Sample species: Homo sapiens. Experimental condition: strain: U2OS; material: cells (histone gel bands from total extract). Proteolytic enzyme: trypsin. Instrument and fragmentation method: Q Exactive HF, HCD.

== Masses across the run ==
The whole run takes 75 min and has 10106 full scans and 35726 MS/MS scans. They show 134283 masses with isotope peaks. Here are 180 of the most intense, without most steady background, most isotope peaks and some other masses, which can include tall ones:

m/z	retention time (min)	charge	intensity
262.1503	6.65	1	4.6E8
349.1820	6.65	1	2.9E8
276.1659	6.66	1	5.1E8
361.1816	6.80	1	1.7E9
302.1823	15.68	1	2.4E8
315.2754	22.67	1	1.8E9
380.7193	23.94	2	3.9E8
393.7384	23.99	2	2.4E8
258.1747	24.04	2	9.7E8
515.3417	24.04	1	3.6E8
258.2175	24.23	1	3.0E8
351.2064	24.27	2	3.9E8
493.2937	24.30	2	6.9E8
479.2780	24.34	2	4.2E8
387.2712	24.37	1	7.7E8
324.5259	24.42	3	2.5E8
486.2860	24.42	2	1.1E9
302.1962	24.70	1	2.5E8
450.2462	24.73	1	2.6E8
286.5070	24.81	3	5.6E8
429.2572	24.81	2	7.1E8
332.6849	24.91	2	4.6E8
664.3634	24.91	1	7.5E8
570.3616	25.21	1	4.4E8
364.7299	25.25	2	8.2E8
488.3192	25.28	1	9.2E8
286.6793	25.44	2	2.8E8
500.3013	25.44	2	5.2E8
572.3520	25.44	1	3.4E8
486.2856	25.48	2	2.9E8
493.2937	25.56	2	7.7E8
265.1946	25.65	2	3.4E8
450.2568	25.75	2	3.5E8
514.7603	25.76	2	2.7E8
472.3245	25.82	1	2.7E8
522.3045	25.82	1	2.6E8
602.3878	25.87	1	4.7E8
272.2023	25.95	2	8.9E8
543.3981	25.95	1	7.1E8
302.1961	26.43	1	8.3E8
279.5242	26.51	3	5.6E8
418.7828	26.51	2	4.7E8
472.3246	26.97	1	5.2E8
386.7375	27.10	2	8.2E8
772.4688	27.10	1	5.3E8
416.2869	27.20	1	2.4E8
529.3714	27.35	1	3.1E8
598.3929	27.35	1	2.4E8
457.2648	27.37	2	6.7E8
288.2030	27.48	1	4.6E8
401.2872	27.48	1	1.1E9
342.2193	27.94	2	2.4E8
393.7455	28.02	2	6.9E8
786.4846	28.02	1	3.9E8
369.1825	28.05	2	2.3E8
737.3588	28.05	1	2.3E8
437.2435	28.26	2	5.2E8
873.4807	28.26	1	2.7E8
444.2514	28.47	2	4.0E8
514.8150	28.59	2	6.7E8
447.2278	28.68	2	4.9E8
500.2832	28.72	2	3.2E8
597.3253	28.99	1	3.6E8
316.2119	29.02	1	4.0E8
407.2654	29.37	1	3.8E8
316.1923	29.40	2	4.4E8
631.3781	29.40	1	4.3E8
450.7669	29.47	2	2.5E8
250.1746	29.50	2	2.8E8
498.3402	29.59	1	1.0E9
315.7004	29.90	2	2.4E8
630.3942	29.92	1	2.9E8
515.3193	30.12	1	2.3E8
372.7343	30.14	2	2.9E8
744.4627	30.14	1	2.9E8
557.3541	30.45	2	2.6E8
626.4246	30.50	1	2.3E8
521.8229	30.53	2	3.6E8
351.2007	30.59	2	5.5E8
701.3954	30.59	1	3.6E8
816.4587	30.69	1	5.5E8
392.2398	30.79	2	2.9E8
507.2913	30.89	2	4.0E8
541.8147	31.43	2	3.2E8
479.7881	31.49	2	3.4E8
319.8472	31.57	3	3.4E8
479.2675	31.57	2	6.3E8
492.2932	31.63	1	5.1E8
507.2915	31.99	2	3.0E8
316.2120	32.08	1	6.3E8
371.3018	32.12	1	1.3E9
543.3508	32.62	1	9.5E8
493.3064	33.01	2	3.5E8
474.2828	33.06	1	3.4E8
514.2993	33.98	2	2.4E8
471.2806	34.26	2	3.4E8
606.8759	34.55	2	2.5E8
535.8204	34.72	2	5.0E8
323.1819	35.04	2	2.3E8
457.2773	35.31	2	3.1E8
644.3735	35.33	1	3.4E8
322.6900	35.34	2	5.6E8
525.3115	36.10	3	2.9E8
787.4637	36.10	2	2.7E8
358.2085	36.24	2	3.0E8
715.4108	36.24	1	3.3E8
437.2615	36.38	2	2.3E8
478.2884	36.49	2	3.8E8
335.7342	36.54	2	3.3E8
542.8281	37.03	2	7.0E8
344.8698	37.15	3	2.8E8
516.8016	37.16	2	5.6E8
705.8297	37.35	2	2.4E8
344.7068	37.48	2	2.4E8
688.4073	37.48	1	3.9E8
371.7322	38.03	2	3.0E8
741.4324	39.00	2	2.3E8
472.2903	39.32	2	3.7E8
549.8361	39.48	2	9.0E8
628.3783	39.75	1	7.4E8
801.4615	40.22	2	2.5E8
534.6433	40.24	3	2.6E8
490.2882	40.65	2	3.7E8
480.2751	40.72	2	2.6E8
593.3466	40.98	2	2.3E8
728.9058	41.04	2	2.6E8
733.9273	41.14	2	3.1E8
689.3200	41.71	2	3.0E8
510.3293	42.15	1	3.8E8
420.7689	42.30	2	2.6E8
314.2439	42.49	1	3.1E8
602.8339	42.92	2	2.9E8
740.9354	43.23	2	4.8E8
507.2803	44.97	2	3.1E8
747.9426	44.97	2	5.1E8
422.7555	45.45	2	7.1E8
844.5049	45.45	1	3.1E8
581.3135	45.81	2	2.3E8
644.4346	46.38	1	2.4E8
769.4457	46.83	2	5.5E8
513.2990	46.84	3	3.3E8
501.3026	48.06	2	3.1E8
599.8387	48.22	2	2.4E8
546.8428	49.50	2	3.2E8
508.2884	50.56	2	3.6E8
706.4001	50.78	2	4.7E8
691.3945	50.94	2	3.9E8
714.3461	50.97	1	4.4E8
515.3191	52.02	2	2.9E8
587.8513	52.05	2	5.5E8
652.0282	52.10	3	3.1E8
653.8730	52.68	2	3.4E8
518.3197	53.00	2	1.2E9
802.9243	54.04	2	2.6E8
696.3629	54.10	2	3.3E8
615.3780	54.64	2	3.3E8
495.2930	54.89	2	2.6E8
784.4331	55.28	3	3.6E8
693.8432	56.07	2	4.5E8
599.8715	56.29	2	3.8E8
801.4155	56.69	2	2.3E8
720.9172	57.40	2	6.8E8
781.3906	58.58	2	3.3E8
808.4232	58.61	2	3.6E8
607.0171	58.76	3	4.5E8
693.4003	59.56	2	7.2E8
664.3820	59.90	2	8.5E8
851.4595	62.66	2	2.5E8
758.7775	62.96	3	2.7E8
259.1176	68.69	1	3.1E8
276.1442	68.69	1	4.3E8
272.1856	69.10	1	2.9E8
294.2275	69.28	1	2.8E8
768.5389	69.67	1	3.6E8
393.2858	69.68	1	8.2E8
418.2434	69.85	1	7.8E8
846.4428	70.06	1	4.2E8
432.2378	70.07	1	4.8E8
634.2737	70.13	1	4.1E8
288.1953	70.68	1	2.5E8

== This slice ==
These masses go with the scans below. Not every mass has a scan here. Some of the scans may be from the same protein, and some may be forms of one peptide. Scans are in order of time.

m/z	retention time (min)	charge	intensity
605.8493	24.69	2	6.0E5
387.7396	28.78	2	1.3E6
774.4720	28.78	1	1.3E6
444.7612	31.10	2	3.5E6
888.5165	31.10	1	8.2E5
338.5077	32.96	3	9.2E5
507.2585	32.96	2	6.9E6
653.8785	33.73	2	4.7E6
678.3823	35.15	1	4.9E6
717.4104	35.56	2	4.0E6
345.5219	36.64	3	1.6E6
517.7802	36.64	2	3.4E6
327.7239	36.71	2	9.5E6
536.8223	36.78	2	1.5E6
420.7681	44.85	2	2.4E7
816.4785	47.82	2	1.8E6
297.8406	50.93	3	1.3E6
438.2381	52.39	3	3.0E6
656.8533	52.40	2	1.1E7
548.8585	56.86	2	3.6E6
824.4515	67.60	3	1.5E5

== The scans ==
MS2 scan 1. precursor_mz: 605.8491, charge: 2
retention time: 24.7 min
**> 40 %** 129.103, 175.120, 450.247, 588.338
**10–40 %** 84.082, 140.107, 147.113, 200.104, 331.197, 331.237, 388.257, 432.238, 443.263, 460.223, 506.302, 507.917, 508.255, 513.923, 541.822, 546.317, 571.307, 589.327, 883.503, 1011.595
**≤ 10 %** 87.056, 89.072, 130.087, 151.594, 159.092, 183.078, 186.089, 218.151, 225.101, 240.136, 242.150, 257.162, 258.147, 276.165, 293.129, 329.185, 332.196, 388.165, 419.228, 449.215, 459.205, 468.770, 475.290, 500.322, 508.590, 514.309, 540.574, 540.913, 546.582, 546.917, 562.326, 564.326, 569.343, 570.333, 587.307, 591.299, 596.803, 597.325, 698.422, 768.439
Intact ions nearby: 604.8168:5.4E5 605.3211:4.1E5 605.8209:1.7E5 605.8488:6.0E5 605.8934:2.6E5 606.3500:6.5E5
Interpreted peaks: 147.113 y1 | 443.263 y4 | 698.422 y6 | 883.503 y8 | 1011.595 y9 | 506.302 y9++ | 570.333 y10++ | 200.104 b2 | 768.439 b7 | 468.770 b9++ | 129.103 y1-H2O | 130.087 y1-NH3 | 257.162 y2-H2O | 258.147 y2-NH3 | 329.185 y3-NH3 | 183.078 b2-NH3 | 84.082 immonium K-NH3
Match: AQKGQK(+56.03)APAQK (prob. 90%)

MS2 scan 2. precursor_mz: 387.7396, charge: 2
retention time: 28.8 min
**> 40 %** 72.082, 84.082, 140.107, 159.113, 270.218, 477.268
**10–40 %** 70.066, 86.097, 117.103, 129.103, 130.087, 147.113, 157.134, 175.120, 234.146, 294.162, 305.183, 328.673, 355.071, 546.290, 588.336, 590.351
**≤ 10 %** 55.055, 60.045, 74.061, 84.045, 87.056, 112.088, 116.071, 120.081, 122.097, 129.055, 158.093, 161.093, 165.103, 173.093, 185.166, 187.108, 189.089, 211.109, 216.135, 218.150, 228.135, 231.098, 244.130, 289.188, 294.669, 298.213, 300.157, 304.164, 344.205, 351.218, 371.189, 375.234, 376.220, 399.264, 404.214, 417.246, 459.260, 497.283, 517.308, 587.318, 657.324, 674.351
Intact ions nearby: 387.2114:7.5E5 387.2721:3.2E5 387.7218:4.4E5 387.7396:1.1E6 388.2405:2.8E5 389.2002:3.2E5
Interpreted peaks: 147.113 y1 | 234.146 y2 | 305.183 y3 | 376.220 y4 | 477.268 y5 | 590.351 y6 | 298.213 b2 | 399.264 b3 | 129.103 y1-H2O | 130.087 y1-NH3 | 216.135 y2-H2O | 459.260 y5-H2O | 157.134 a1 | 270.218 a2 | 244.130 int TAA | 60.045 immonium S | 74.061 immonium T | 84.082 immonium K-NH3 | 86.097 immonium L/I
Match: K(+56.03)ITAASK (prob. 90%)

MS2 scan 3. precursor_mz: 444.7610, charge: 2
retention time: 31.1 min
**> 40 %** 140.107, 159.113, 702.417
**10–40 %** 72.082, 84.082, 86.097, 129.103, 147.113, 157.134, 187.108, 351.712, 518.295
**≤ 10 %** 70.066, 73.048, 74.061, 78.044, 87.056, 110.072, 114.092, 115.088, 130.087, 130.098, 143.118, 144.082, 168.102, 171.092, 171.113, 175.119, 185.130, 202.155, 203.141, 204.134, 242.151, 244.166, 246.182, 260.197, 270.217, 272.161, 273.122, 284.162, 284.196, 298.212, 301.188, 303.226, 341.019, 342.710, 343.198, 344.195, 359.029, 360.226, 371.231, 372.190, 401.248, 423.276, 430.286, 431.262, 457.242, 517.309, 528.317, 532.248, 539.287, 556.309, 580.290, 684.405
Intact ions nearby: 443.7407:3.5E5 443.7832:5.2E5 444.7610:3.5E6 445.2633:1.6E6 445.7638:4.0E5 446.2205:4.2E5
Interpreted peaks: 147.113 y1 | 246.182 y2 | 360.226 y3 | 431.262 y4 | 518.295 y5 | 702.417 y6 | 351.712 y6++ | 401.248 y7++ | 187.108 b2 | 371.231 b3 | 129.103 y1-H2O | 130.087 y1-NH3 | 343.198 y3-NH3 | 684.405 y6-H2O | 342.710 y6-H2O++ | 159.113 a2 | 244.166 int K(+56.03)S-CO | 272.161 int K(+56.03)S | 273.122 int SAN | 284.196 int VK(+56.03) | 372.190 int SANV | 457.242 int K(+56.03)SAN | 72.082 immonium V | 84.082 immonium K-NH3 | 87.056 immonium N
Match: SVK(+56.03)SANVK (prob. 90%)

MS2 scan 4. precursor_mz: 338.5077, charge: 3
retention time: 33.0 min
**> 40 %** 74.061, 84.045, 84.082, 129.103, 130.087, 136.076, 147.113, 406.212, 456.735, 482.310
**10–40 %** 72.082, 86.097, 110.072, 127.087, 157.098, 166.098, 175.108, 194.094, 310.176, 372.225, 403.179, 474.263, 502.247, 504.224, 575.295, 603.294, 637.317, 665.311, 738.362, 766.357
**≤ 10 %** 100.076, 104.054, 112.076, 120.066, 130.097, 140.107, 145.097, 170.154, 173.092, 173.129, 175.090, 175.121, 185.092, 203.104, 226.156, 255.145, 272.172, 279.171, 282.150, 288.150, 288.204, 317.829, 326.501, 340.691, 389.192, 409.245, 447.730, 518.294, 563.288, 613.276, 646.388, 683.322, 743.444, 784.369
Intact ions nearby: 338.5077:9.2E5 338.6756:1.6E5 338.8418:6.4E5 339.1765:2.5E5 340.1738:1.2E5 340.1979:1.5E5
Interpreted peaks: 147.113 y1 | 74.061 y1++ | 310.176 y2 | 409.245 y3 | 340.691 y5++ | 406.212 y6++ | 456.735 y7++ | 203.104 b2 | 129.103 y1-H2O | 130.087 y1-NH3 | 447.730 y7-H2O++ | 185.092 b2-H2O | 175.108 a2 | 288.150 int MR | 403.179 int MRD | 502.247 int MRDV | 504.224 int TMRD | 72.082 immonium V | 84.082 immonium K-NH3 | 104.054 immonium M | 136.076 immonium Y
Match: TTMRDVYK (prob. 99%)

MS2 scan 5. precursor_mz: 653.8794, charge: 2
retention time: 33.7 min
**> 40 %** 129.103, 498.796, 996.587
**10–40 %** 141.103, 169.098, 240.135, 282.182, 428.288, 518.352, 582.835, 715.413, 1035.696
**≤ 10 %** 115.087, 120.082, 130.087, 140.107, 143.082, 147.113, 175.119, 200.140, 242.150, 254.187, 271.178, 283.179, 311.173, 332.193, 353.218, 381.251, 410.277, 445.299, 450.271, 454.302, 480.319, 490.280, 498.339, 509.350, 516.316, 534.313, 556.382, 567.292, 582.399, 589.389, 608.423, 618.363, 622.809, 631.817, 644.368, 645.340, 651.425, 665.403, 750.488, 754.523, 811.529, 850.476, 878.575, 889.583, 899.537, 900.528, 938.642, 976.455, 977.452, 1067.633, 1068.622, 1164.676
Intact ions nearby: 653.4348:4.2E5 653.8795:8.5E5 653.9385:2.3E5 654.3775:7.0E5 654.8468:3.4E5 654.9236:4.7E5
Interpreted peaks: 147.113 y1 | 332.193 y3 | 516.316 y4 | 715.413 y6 | 899.537 y7 | 450.271 y7++ | 996.587 y8 | 498.796 y8++ | 1067.633 y9 | 534.313 y9++ | 1164.676 y10 | 618.363 y11++ | 143.082 b2 | 240.135 b3 | 311.173 b4 | 129.103 y1-H2O | 130.087 y1-NH3 | 490.280 y8-NH3++ | 115.087 a2 | 283.179 a4 | 141.103 int AP-CO | 169.098 int AP | 242.150 int K(+56.03)G | 254.187 int PK(+56.03)-CO | 282.182 int PK(+56.03) | 353.218 int APK(+56.03) | 665.403 int PK(+56.03)AQK(+56.03)
Match: AAPAPK(+56.03)AQK(+56.03)GQK (prob. 90%)

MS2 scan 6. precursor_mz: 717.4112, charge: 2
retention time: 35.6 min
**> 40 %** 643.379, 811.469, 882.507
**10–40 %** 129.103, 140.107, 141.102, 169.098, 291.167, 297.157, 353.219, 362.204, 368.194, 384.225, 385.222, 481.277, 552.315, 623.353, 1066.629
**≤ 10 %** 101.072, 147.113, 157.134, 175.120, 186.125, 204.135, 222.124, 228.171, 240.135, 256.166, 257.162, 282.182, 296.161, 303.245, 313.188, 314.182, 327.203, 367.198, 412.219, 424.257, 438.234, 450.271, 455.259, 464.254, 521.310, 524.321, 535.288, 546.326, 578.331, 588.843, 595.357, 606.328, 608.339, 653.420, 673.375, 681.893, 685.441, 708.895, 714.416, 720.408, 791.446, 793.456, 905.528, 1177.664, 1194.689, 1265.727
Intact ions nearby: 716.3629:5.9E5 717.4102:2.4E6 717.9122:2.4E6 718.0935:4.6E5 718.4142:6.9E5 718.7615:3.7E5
Interpreted peaks: 147.113 y1 | 204.135 y2 | 291.167 y3 | 362.204 y4 | 546.326 y5 | 643.379 y6 | 714.416 y7 | 811.469 y8 | 882.507 y9 | 1066.629 y10 | 1194.689 y11 | 1265.727 y12 | 681.893 y13++ | 169.098 b2 | 240.135 b3 | 368.194 b4 | 552.315 b5 | 623.353 b6 | 720.408 b7 | 791.446 b8 | 129.103 y1-H2O | 186.125 y2-H2O | 793.456 y8-H2O | 1177.664 y11-NH3 | 588.843 y11-H2O++ | 673.375 y13-NH3++ | 222.124 b3-H2O | 535.288 b5-NH3 | 606.328 b6-NH3 | 141.102 a2 | 524.321 a5 | 595.357 a6 | 708.895 parent-NH3++ | 228.171 int K(+56.03)A-CO | 256.166 int K(+56.03)A | 282.182 int PK(+56.03) | 297.157 int PAQ | 313.188 int QK(+56.03) | 353.219 int K(+56.03)AP | 384.225 int AQK(+56.03) | 424.257 int K(+56.03)APA | 450.271 int PAPK(+56.03) | 455.259 int AQK(+56.03)A | 481.277 int PAQK(+56.03) | 521.310 int PAPK(+56.03)A | 608.339 int PAPK(+56.03)AS | 101.072 immonium Q
Match: APAQK(+56.03)APAPK(+56.03)ASGK (prob. 90%)

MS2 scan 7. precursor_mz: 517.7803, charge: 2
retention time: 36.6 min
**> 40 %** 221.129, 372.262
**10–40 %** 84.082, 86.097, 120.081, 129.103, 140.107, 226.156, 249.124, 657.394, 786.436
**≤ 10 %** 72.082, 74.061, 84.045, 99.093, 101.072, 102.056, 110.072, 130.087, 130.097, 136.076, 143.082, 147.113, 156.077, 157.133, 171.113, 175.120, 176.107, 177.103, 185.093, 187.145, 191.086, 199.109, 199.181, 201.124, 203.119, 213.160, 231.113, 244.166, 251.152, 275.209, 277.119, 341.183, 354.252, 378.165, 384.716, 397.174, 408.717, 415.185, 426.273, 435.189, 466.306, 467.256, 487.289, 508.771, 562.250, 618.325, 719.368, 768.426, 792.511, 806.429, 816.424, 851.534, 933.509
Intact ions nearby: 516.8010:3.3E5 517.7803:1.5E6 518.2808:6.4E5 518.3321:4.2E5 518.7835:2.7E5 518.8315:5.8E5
Interpreted peaks: 147.113 y1 | 275.209 y2 | 372.262 y3 | 487.289 y4 | 657.394 y6 | 786.436 y7 | 933.509 y8 | 467.256 y8++ | 249.124 b2 | 378.165 b3 | 435.189 b4 | 129.103 y1-H2O | 130.087 y1-NH3 | 354.252 y3-H2O | 768.426 y7-H2O | 384.716 y7-H2O++ | 231.113 b2-H2O | 74.061 a1 | 221.129 a2 | 508.771 parent-H2O++ | 171.113 int GI | 226.156 int PK | 277.119 int FE | 341.183 int DPK | 415.185 int EGID | 84.045 immonium E-H2O | 84.082 immonium K-NH3 | 86.097 immonium L/I | 102.056 immonium E | 120.081 immonium F
Match: TFEGIDPKK (prob. 99%)

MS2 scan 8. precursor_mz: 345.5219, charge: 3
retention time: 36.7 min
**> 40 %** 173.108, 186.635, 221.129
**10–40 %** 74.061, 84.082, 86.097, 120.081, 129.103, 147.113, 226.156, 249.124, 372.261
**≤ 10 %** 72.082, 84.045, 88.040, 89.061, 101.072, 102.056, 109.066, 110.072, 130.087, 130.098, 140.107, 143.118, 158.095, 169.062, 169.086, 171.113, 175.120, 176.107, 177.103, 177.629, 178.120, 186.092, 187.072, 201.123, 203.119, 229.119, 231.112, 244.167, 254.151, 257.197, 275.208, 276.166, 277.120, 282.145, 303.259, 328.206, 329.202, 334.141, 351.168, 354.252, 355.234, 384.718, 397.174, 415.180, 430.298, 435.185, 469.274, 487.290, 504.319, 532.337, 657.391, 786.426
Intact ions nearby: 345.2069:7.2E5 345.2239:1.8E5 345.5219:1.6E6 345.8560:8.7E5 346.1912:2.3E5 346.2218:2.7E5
Same neutral mass as scan 7, at another charge and at about the same time. The peaks in common include scan 7's b2, b4, y1, y2, y3, y4, y6 and y7.
Interpreted peaks: 147.113 y1 | 74.061 y1++ | 275.208 y2 | 372.261 y3 | 186.635 y3++ | 487.290 y4 | 657.391 y6 | 329.202 y6++ | 786.426 y7 | 249.124 b2 | 435.185 b4 | 129.103 y1-H2O | 130.087 y1-NH3 | 257.197 y2-H2O | 354.252 y3-H2O | 355.234 y3-NH3 | 178.120 y3-NH3++ | 469.274 y4-H2O | 384.718 y7-H2O++ | 231.112 b2-H2O | 221.129 a2 | 143.118 int GI-CO | 169.062 int EG-H2O | 171.113 int GI | 187.072 int EG | 201.123 int ID-CO | 226.156 int PK | 229.119 int ID | 277.120 int FE | 334.141 int FEG | 415.180 int EGID | 84.045 immonium E-H2O | 84.082 immonium K-NH3 | 86.097 immonium L/I | 88.040 immonium D | 102.056 immonium E | 120.081 immonium F
Match: TFEGIDPKK (prob. 99%)

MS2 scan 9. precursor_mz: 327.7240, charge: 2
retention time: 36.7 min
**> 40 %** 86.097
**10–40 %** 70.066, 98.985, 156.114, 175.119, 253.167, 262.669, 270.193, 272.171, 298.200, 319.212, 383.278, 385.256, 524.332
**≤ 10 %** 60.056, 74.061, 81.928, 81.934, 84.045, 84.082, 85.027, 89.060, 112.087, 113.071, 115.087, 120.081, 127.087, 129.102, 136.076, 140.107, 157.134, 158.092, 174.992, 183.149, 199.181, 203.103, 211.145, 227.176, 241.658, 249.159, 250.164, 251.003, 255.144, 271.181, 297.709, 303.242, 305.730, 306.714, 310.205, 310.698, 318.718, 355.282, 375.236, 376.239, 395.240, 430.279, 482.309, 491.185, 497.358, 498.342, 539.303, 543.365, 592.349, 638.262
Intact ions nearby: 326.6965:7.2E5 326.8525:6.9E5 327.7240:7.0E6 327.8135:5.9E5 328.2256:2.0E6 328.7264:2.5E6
Interpreted peaks: no ion series assigned
Match: unidentified

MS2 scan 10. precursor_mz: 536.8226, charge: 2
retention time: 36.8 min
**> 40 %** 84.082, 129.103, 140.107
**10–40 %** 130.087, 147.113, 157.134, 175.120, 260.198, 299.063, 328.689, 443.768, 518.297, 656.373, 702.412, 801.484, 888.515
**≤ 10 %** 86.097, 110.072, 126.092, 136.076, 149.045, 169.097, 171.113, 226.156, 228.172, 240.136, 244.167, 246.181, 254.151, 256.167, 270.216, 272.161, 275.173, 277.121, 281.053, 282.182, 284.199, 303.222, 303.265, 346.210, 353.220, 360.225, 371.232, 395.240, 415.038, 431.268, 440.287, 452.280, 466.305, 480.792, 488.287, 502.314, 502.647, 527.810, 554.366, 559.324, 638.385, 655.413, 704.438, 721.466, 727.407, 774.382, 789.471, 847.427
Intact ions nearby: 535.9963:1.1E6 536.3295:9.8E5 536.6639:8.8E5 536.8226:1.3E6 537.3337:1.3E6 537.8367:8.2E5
Against scan 3, the neutral mass is about 184.12 Da heavier. Recurring here: that scan's y1, y2, y3, y4, y5 and y6. Moved by the same mass: scan 3's b2 to 371.232 (b3 here).
Interpreted peaks: 147.113 y1 | 246.181 y2 | 360.225 y3 | 431.268 y4 | 518.297 y5 | 702.412 y6 | 801.484 y7 | 888.515 y8 | 272.161 b2 | 371.232 b3 | 129.103 y1-H2O | 130.087 y1-NH3 | 228.172 y2-H2O | 254.151 b2-H2O | 353.220 b3-H2O | 157.134 a1 | 244.167 a2 | 527.810 parent-H2O++ | 84.082 immonium K-NH3
Match: K(+56.03)SVK(+56.03)SANVK (prob. 85%)

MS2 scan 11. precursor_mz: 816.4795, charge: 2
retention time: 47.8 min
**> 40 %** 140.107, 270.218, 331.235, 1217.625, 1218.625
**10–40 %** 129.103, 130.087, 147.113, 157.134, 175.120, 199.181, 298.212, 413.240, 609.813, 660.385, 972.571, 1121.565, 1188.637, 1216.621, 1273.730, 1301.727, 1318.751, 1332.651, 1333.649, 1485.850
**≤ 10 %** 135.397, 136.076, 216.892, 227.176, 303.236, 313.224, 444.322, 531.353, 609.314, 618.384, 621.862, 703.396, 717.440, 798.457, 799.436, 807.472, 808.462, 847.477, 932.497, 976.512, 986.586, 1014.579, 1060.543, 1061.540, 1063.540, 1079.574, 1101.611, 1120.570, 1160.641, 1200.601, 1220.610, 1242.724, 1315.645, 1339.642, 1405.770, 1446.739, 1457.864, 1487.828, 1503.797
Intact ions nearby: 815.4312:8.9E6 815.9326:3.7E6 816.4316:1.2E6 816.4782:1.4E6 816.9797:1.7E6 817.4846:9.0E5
Interpreted peaks: 147.113 y1 | 331.235 y2 | 444.322 y3 | 531.353 y4 | 618.384 y5 | 717.440 y6 | 972.571 y9 | 1242.724 y11 | 621.862 y11++ | 1405.770 y12 | 703.396 y12++ | 227.176 b2 | 660.385 b5 | 1014.579 b9 | 1101.611 b10 | 1188.637 b11 | 1301.727 b12 | 1485.850 b13 | 129.103 y1-H2O | 130.087 y1-NH3 | 313.224 y2-H2O | 199.181 a2 | 986.586 a9 | 1160.641 a11 | 1273.730 a12 | 807.472 parent-H2O++ | 136.076 immonium Y
Match: LLYNRPGTVSSLK(+56.03)K (prob. 90%)

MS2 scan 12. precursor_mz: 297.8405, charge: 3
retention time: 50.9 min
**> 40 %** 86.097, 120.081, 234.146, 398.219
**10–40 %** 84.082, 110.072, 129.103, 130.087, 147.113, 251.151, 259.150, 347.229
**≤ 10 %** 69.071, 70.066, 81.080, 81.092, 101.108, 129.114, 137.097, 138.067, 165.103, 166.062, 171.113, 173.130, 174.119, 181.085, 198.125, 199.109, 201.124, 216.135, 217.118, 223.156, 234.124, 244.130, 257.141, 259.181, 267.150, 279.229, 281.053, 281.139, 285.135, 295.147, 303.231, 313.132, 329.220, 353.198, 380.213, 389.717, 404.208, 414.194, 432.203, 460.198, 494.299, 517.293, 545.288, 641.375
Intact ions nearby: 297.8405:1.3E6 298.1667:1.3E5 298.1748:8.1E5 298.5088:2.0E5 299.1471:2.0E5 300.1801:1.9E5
Interpreted peaks: 147.113 y1 | 234.146 y2 | 347.229 y3 | 174.119 y3++ | 494.299 y4 | 389.717 y6++ | 251.151 b2 | 398.219 b3 | 545.288 b4 | 129.103 y1-H2O | 130.087 y1-NH3 | 216.135 y2-H2O | 217.118 y2-NH3 | 329.220 y3-H2O | 380.213 b3-H2O | 223.156 a2 | 517.293 a4 | 173.130 int LS-CO | 201.124 int LS | 257.141 int HF-CO | 267.150 int FF-CO | 285.135 int HF | 295.147 int FF | 432.203 int HFF | 84.082 immonium K-NH3 | 86.097 immonium L/I | 101.108 immonium K | 110.072 immonium H | 120.081 immonium F
Match: IHFFLSK (prob. 99%)

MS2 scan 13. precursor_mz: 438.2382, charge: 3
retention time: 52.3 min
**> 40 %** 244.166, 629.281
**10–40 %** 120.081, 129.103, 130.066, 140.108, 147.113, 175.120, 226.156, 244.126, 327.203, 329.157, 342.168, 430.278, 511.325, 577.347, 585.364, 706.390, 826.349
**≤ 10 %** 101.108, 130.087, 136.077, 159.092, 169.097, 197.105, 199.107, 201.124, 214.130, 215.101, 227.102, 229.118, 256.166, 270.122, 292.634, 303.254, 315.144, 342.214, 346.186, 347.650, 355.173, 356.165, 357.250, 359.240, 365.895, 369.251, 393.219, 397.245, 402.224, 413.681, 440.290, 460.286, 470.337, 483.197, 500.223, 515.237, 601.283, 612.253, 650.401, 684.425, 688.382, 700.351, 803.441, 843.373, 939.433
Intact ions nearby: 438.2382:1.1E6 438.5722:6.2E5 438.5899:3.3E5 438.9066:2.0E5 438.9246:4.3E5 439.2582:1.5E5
Interpreted peaks: 147.113 y1 | 244.166 y2 | 357.250 y3 | 470.337 y4 | 585.364 y5 | 684.425 y6 | 214.130 b2 | 329.157 b3 | 515.237 b4 | 629.281 b5 | 315.144 b5++ | 843.373 b7 | 129.103 y1-H2O | 130.087 y1-NH3 | 226.156 y2-H2O | 197.105 b2-NH3 | 612.253 b5-NH3 | 356.165 b6-NH3++ | 826.349 b7-NH3 | 413.681 b7-NH3++ | 939.433 b8-NH3 | 601.283 a5 | 201.124 int DL-CO | 215.101 int VD | 229.118 int DL | 101.108 immonium K | 159.092 immonium W
Match: GRDWNVDLIPK (prob. 99%)

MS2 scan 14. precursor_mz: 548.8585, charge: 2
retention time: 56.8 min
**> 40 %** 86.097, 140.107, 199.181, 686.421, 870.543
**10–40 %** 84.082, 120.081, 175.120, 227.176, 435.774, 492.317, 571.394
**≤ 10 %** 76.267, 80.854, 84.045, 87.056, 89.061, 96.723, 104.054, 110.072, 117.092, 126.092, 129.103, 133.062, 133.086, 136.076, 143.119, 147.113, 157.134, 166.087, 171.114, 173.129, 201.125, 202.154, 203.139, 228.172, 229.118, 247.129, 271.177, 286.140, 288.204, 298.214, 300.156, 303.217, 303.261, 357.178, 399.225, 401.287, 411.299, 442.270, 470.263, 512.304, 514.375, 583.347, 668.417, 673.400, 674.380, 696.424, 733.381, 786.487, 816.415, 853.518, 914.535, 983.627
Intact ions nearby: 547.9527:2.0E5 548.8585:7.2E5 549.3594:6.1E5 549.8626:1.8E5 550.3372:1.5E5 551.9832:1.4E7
Interpreted peaks: 175.120 y1 | 288.204 y2 | 401.287 y3 | 514.375 y4 | 571.394 y5 | 686.421 y6 | 870.543 y7 | 435.774 y7++ | 983.627 y8 | 492.317 y8++ | 227.176 b2 | 411.299 b3 | 583.347 b5 | 271.177 y2-NH3 | 853.518 y7-NH3 | 199.181 a2 | 143.119 int GL-CO | 171.114 int GL | 286.140 int DGL | 298.214 int IK(+56.03) | 300.156 int K(+56.03)D | 357.178 int K(+56.03)DG | 399.225 int DGLI | 470.263 int IK(+56.03)DG | 86.097 immonium L/I
Match: LIK(+56.03)DGLIIR (prob. 90%)

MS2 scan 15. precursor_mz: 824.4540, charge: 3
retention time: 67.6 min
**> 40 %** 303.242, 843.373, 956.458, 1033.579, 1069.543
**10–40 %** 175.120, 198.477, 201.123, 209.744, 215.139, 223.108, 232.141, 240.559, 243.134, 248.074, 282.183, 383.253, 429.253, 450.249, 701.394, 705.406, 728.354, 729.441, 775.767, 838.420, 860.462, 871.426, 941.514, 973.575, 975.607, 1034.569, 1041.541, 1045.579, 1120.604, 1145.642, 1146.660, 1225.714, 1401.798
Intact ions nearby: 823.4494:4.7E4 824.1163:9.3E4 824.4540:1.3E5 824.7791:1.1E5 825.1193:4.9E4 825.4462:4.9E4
Interpreted peaks: 860.462 y8 | 1120.604 y10 | 1401.798 y12 | 701.394 y12++ | 728.354 b6 | 843.373 b7 | 956.458 b8 | 1069.543 b9 | 1041.541 a9
Match: GRDWNVDLIPK(+56.03)FLMANGQLVK via the M+1 peak (prob. 40%)

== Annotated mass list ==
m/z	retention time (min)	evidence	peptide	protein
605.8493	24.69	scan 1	AQKGQK(+56.03)APAQK	RPL14
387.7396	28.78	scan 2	K(+56.03)ITAASK	RPL14 (or a close relative)
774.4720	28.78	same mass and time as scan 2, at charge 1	K(+56.03)ITAASK	RPL14 (or a close relative)
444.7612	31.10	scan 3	SVK(+56.03)SANVK	DEK
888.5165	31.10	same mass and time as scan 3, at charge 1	SVK(+56.03)SANVK	DEK
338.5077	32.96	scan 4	TTMRDVYK	GDI2
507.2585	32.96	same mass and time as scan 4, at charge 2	TTMRDVYK	GDI2
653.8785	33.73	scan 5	AAPAPK(+56.03)AQK(+56.03)GQK	RPL14
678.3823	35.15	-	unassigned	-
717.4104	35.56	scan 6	APAQK(+56.03)APAPK(+56.03)ASGK	RPL14
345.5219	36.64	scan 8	TFEGIDPKK	GDI2
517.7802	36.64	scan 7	TFEGIDPKK	GDI2
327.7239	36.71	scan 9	unassigned	-
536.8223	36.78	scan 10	K(+56.03)SVK(+56.03)SANVK	DEK
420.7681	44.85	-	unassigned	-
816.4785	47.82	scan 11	LLYNRPGTVSSLK(+56.03)K	DEK
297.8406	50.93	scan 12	IHFFLSK	DEK
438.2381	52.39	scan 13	GRDWNVDLIPK	GDI2 (or a close relative)
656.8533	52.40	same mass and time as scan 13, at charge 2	GRDWNVDLIPK	GDI2 (or a close relative)
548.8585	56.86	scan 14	LIK(+56.03)DGLIIR	RPL19
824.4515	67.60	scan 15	GRDWNVDLIPK(+56.03)FLMANGQLVK via the M+1 peak (only a guess)	GDI2 (or a close relative), if the peptide is right

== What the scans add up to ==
- Scans 1, 2, 5 and 6: 4 peptides of Large ribosomal subunit protein eL14 (RPL14, P50914). These scans cover residues 165-171 and 188-213 of its 215 residues. 1 of the peptides could also come from a close relative.
- Scans 3, 10, 11 and 12: 4 peptides of Protein DEK (DEK, P35659). These scans cover residues 94-100, 112-125 and 275-283 of its 375 residues.
- Scans 4, 7, 8 and 13: 3 peptides of Rab GDP dissociation inhibitor beta (GDI2, P50395). These scans cover residues 69-79 and 157-173 of its 445 residues. 1 of the peptides could also come from a close relative. Scan 15 may belong here too.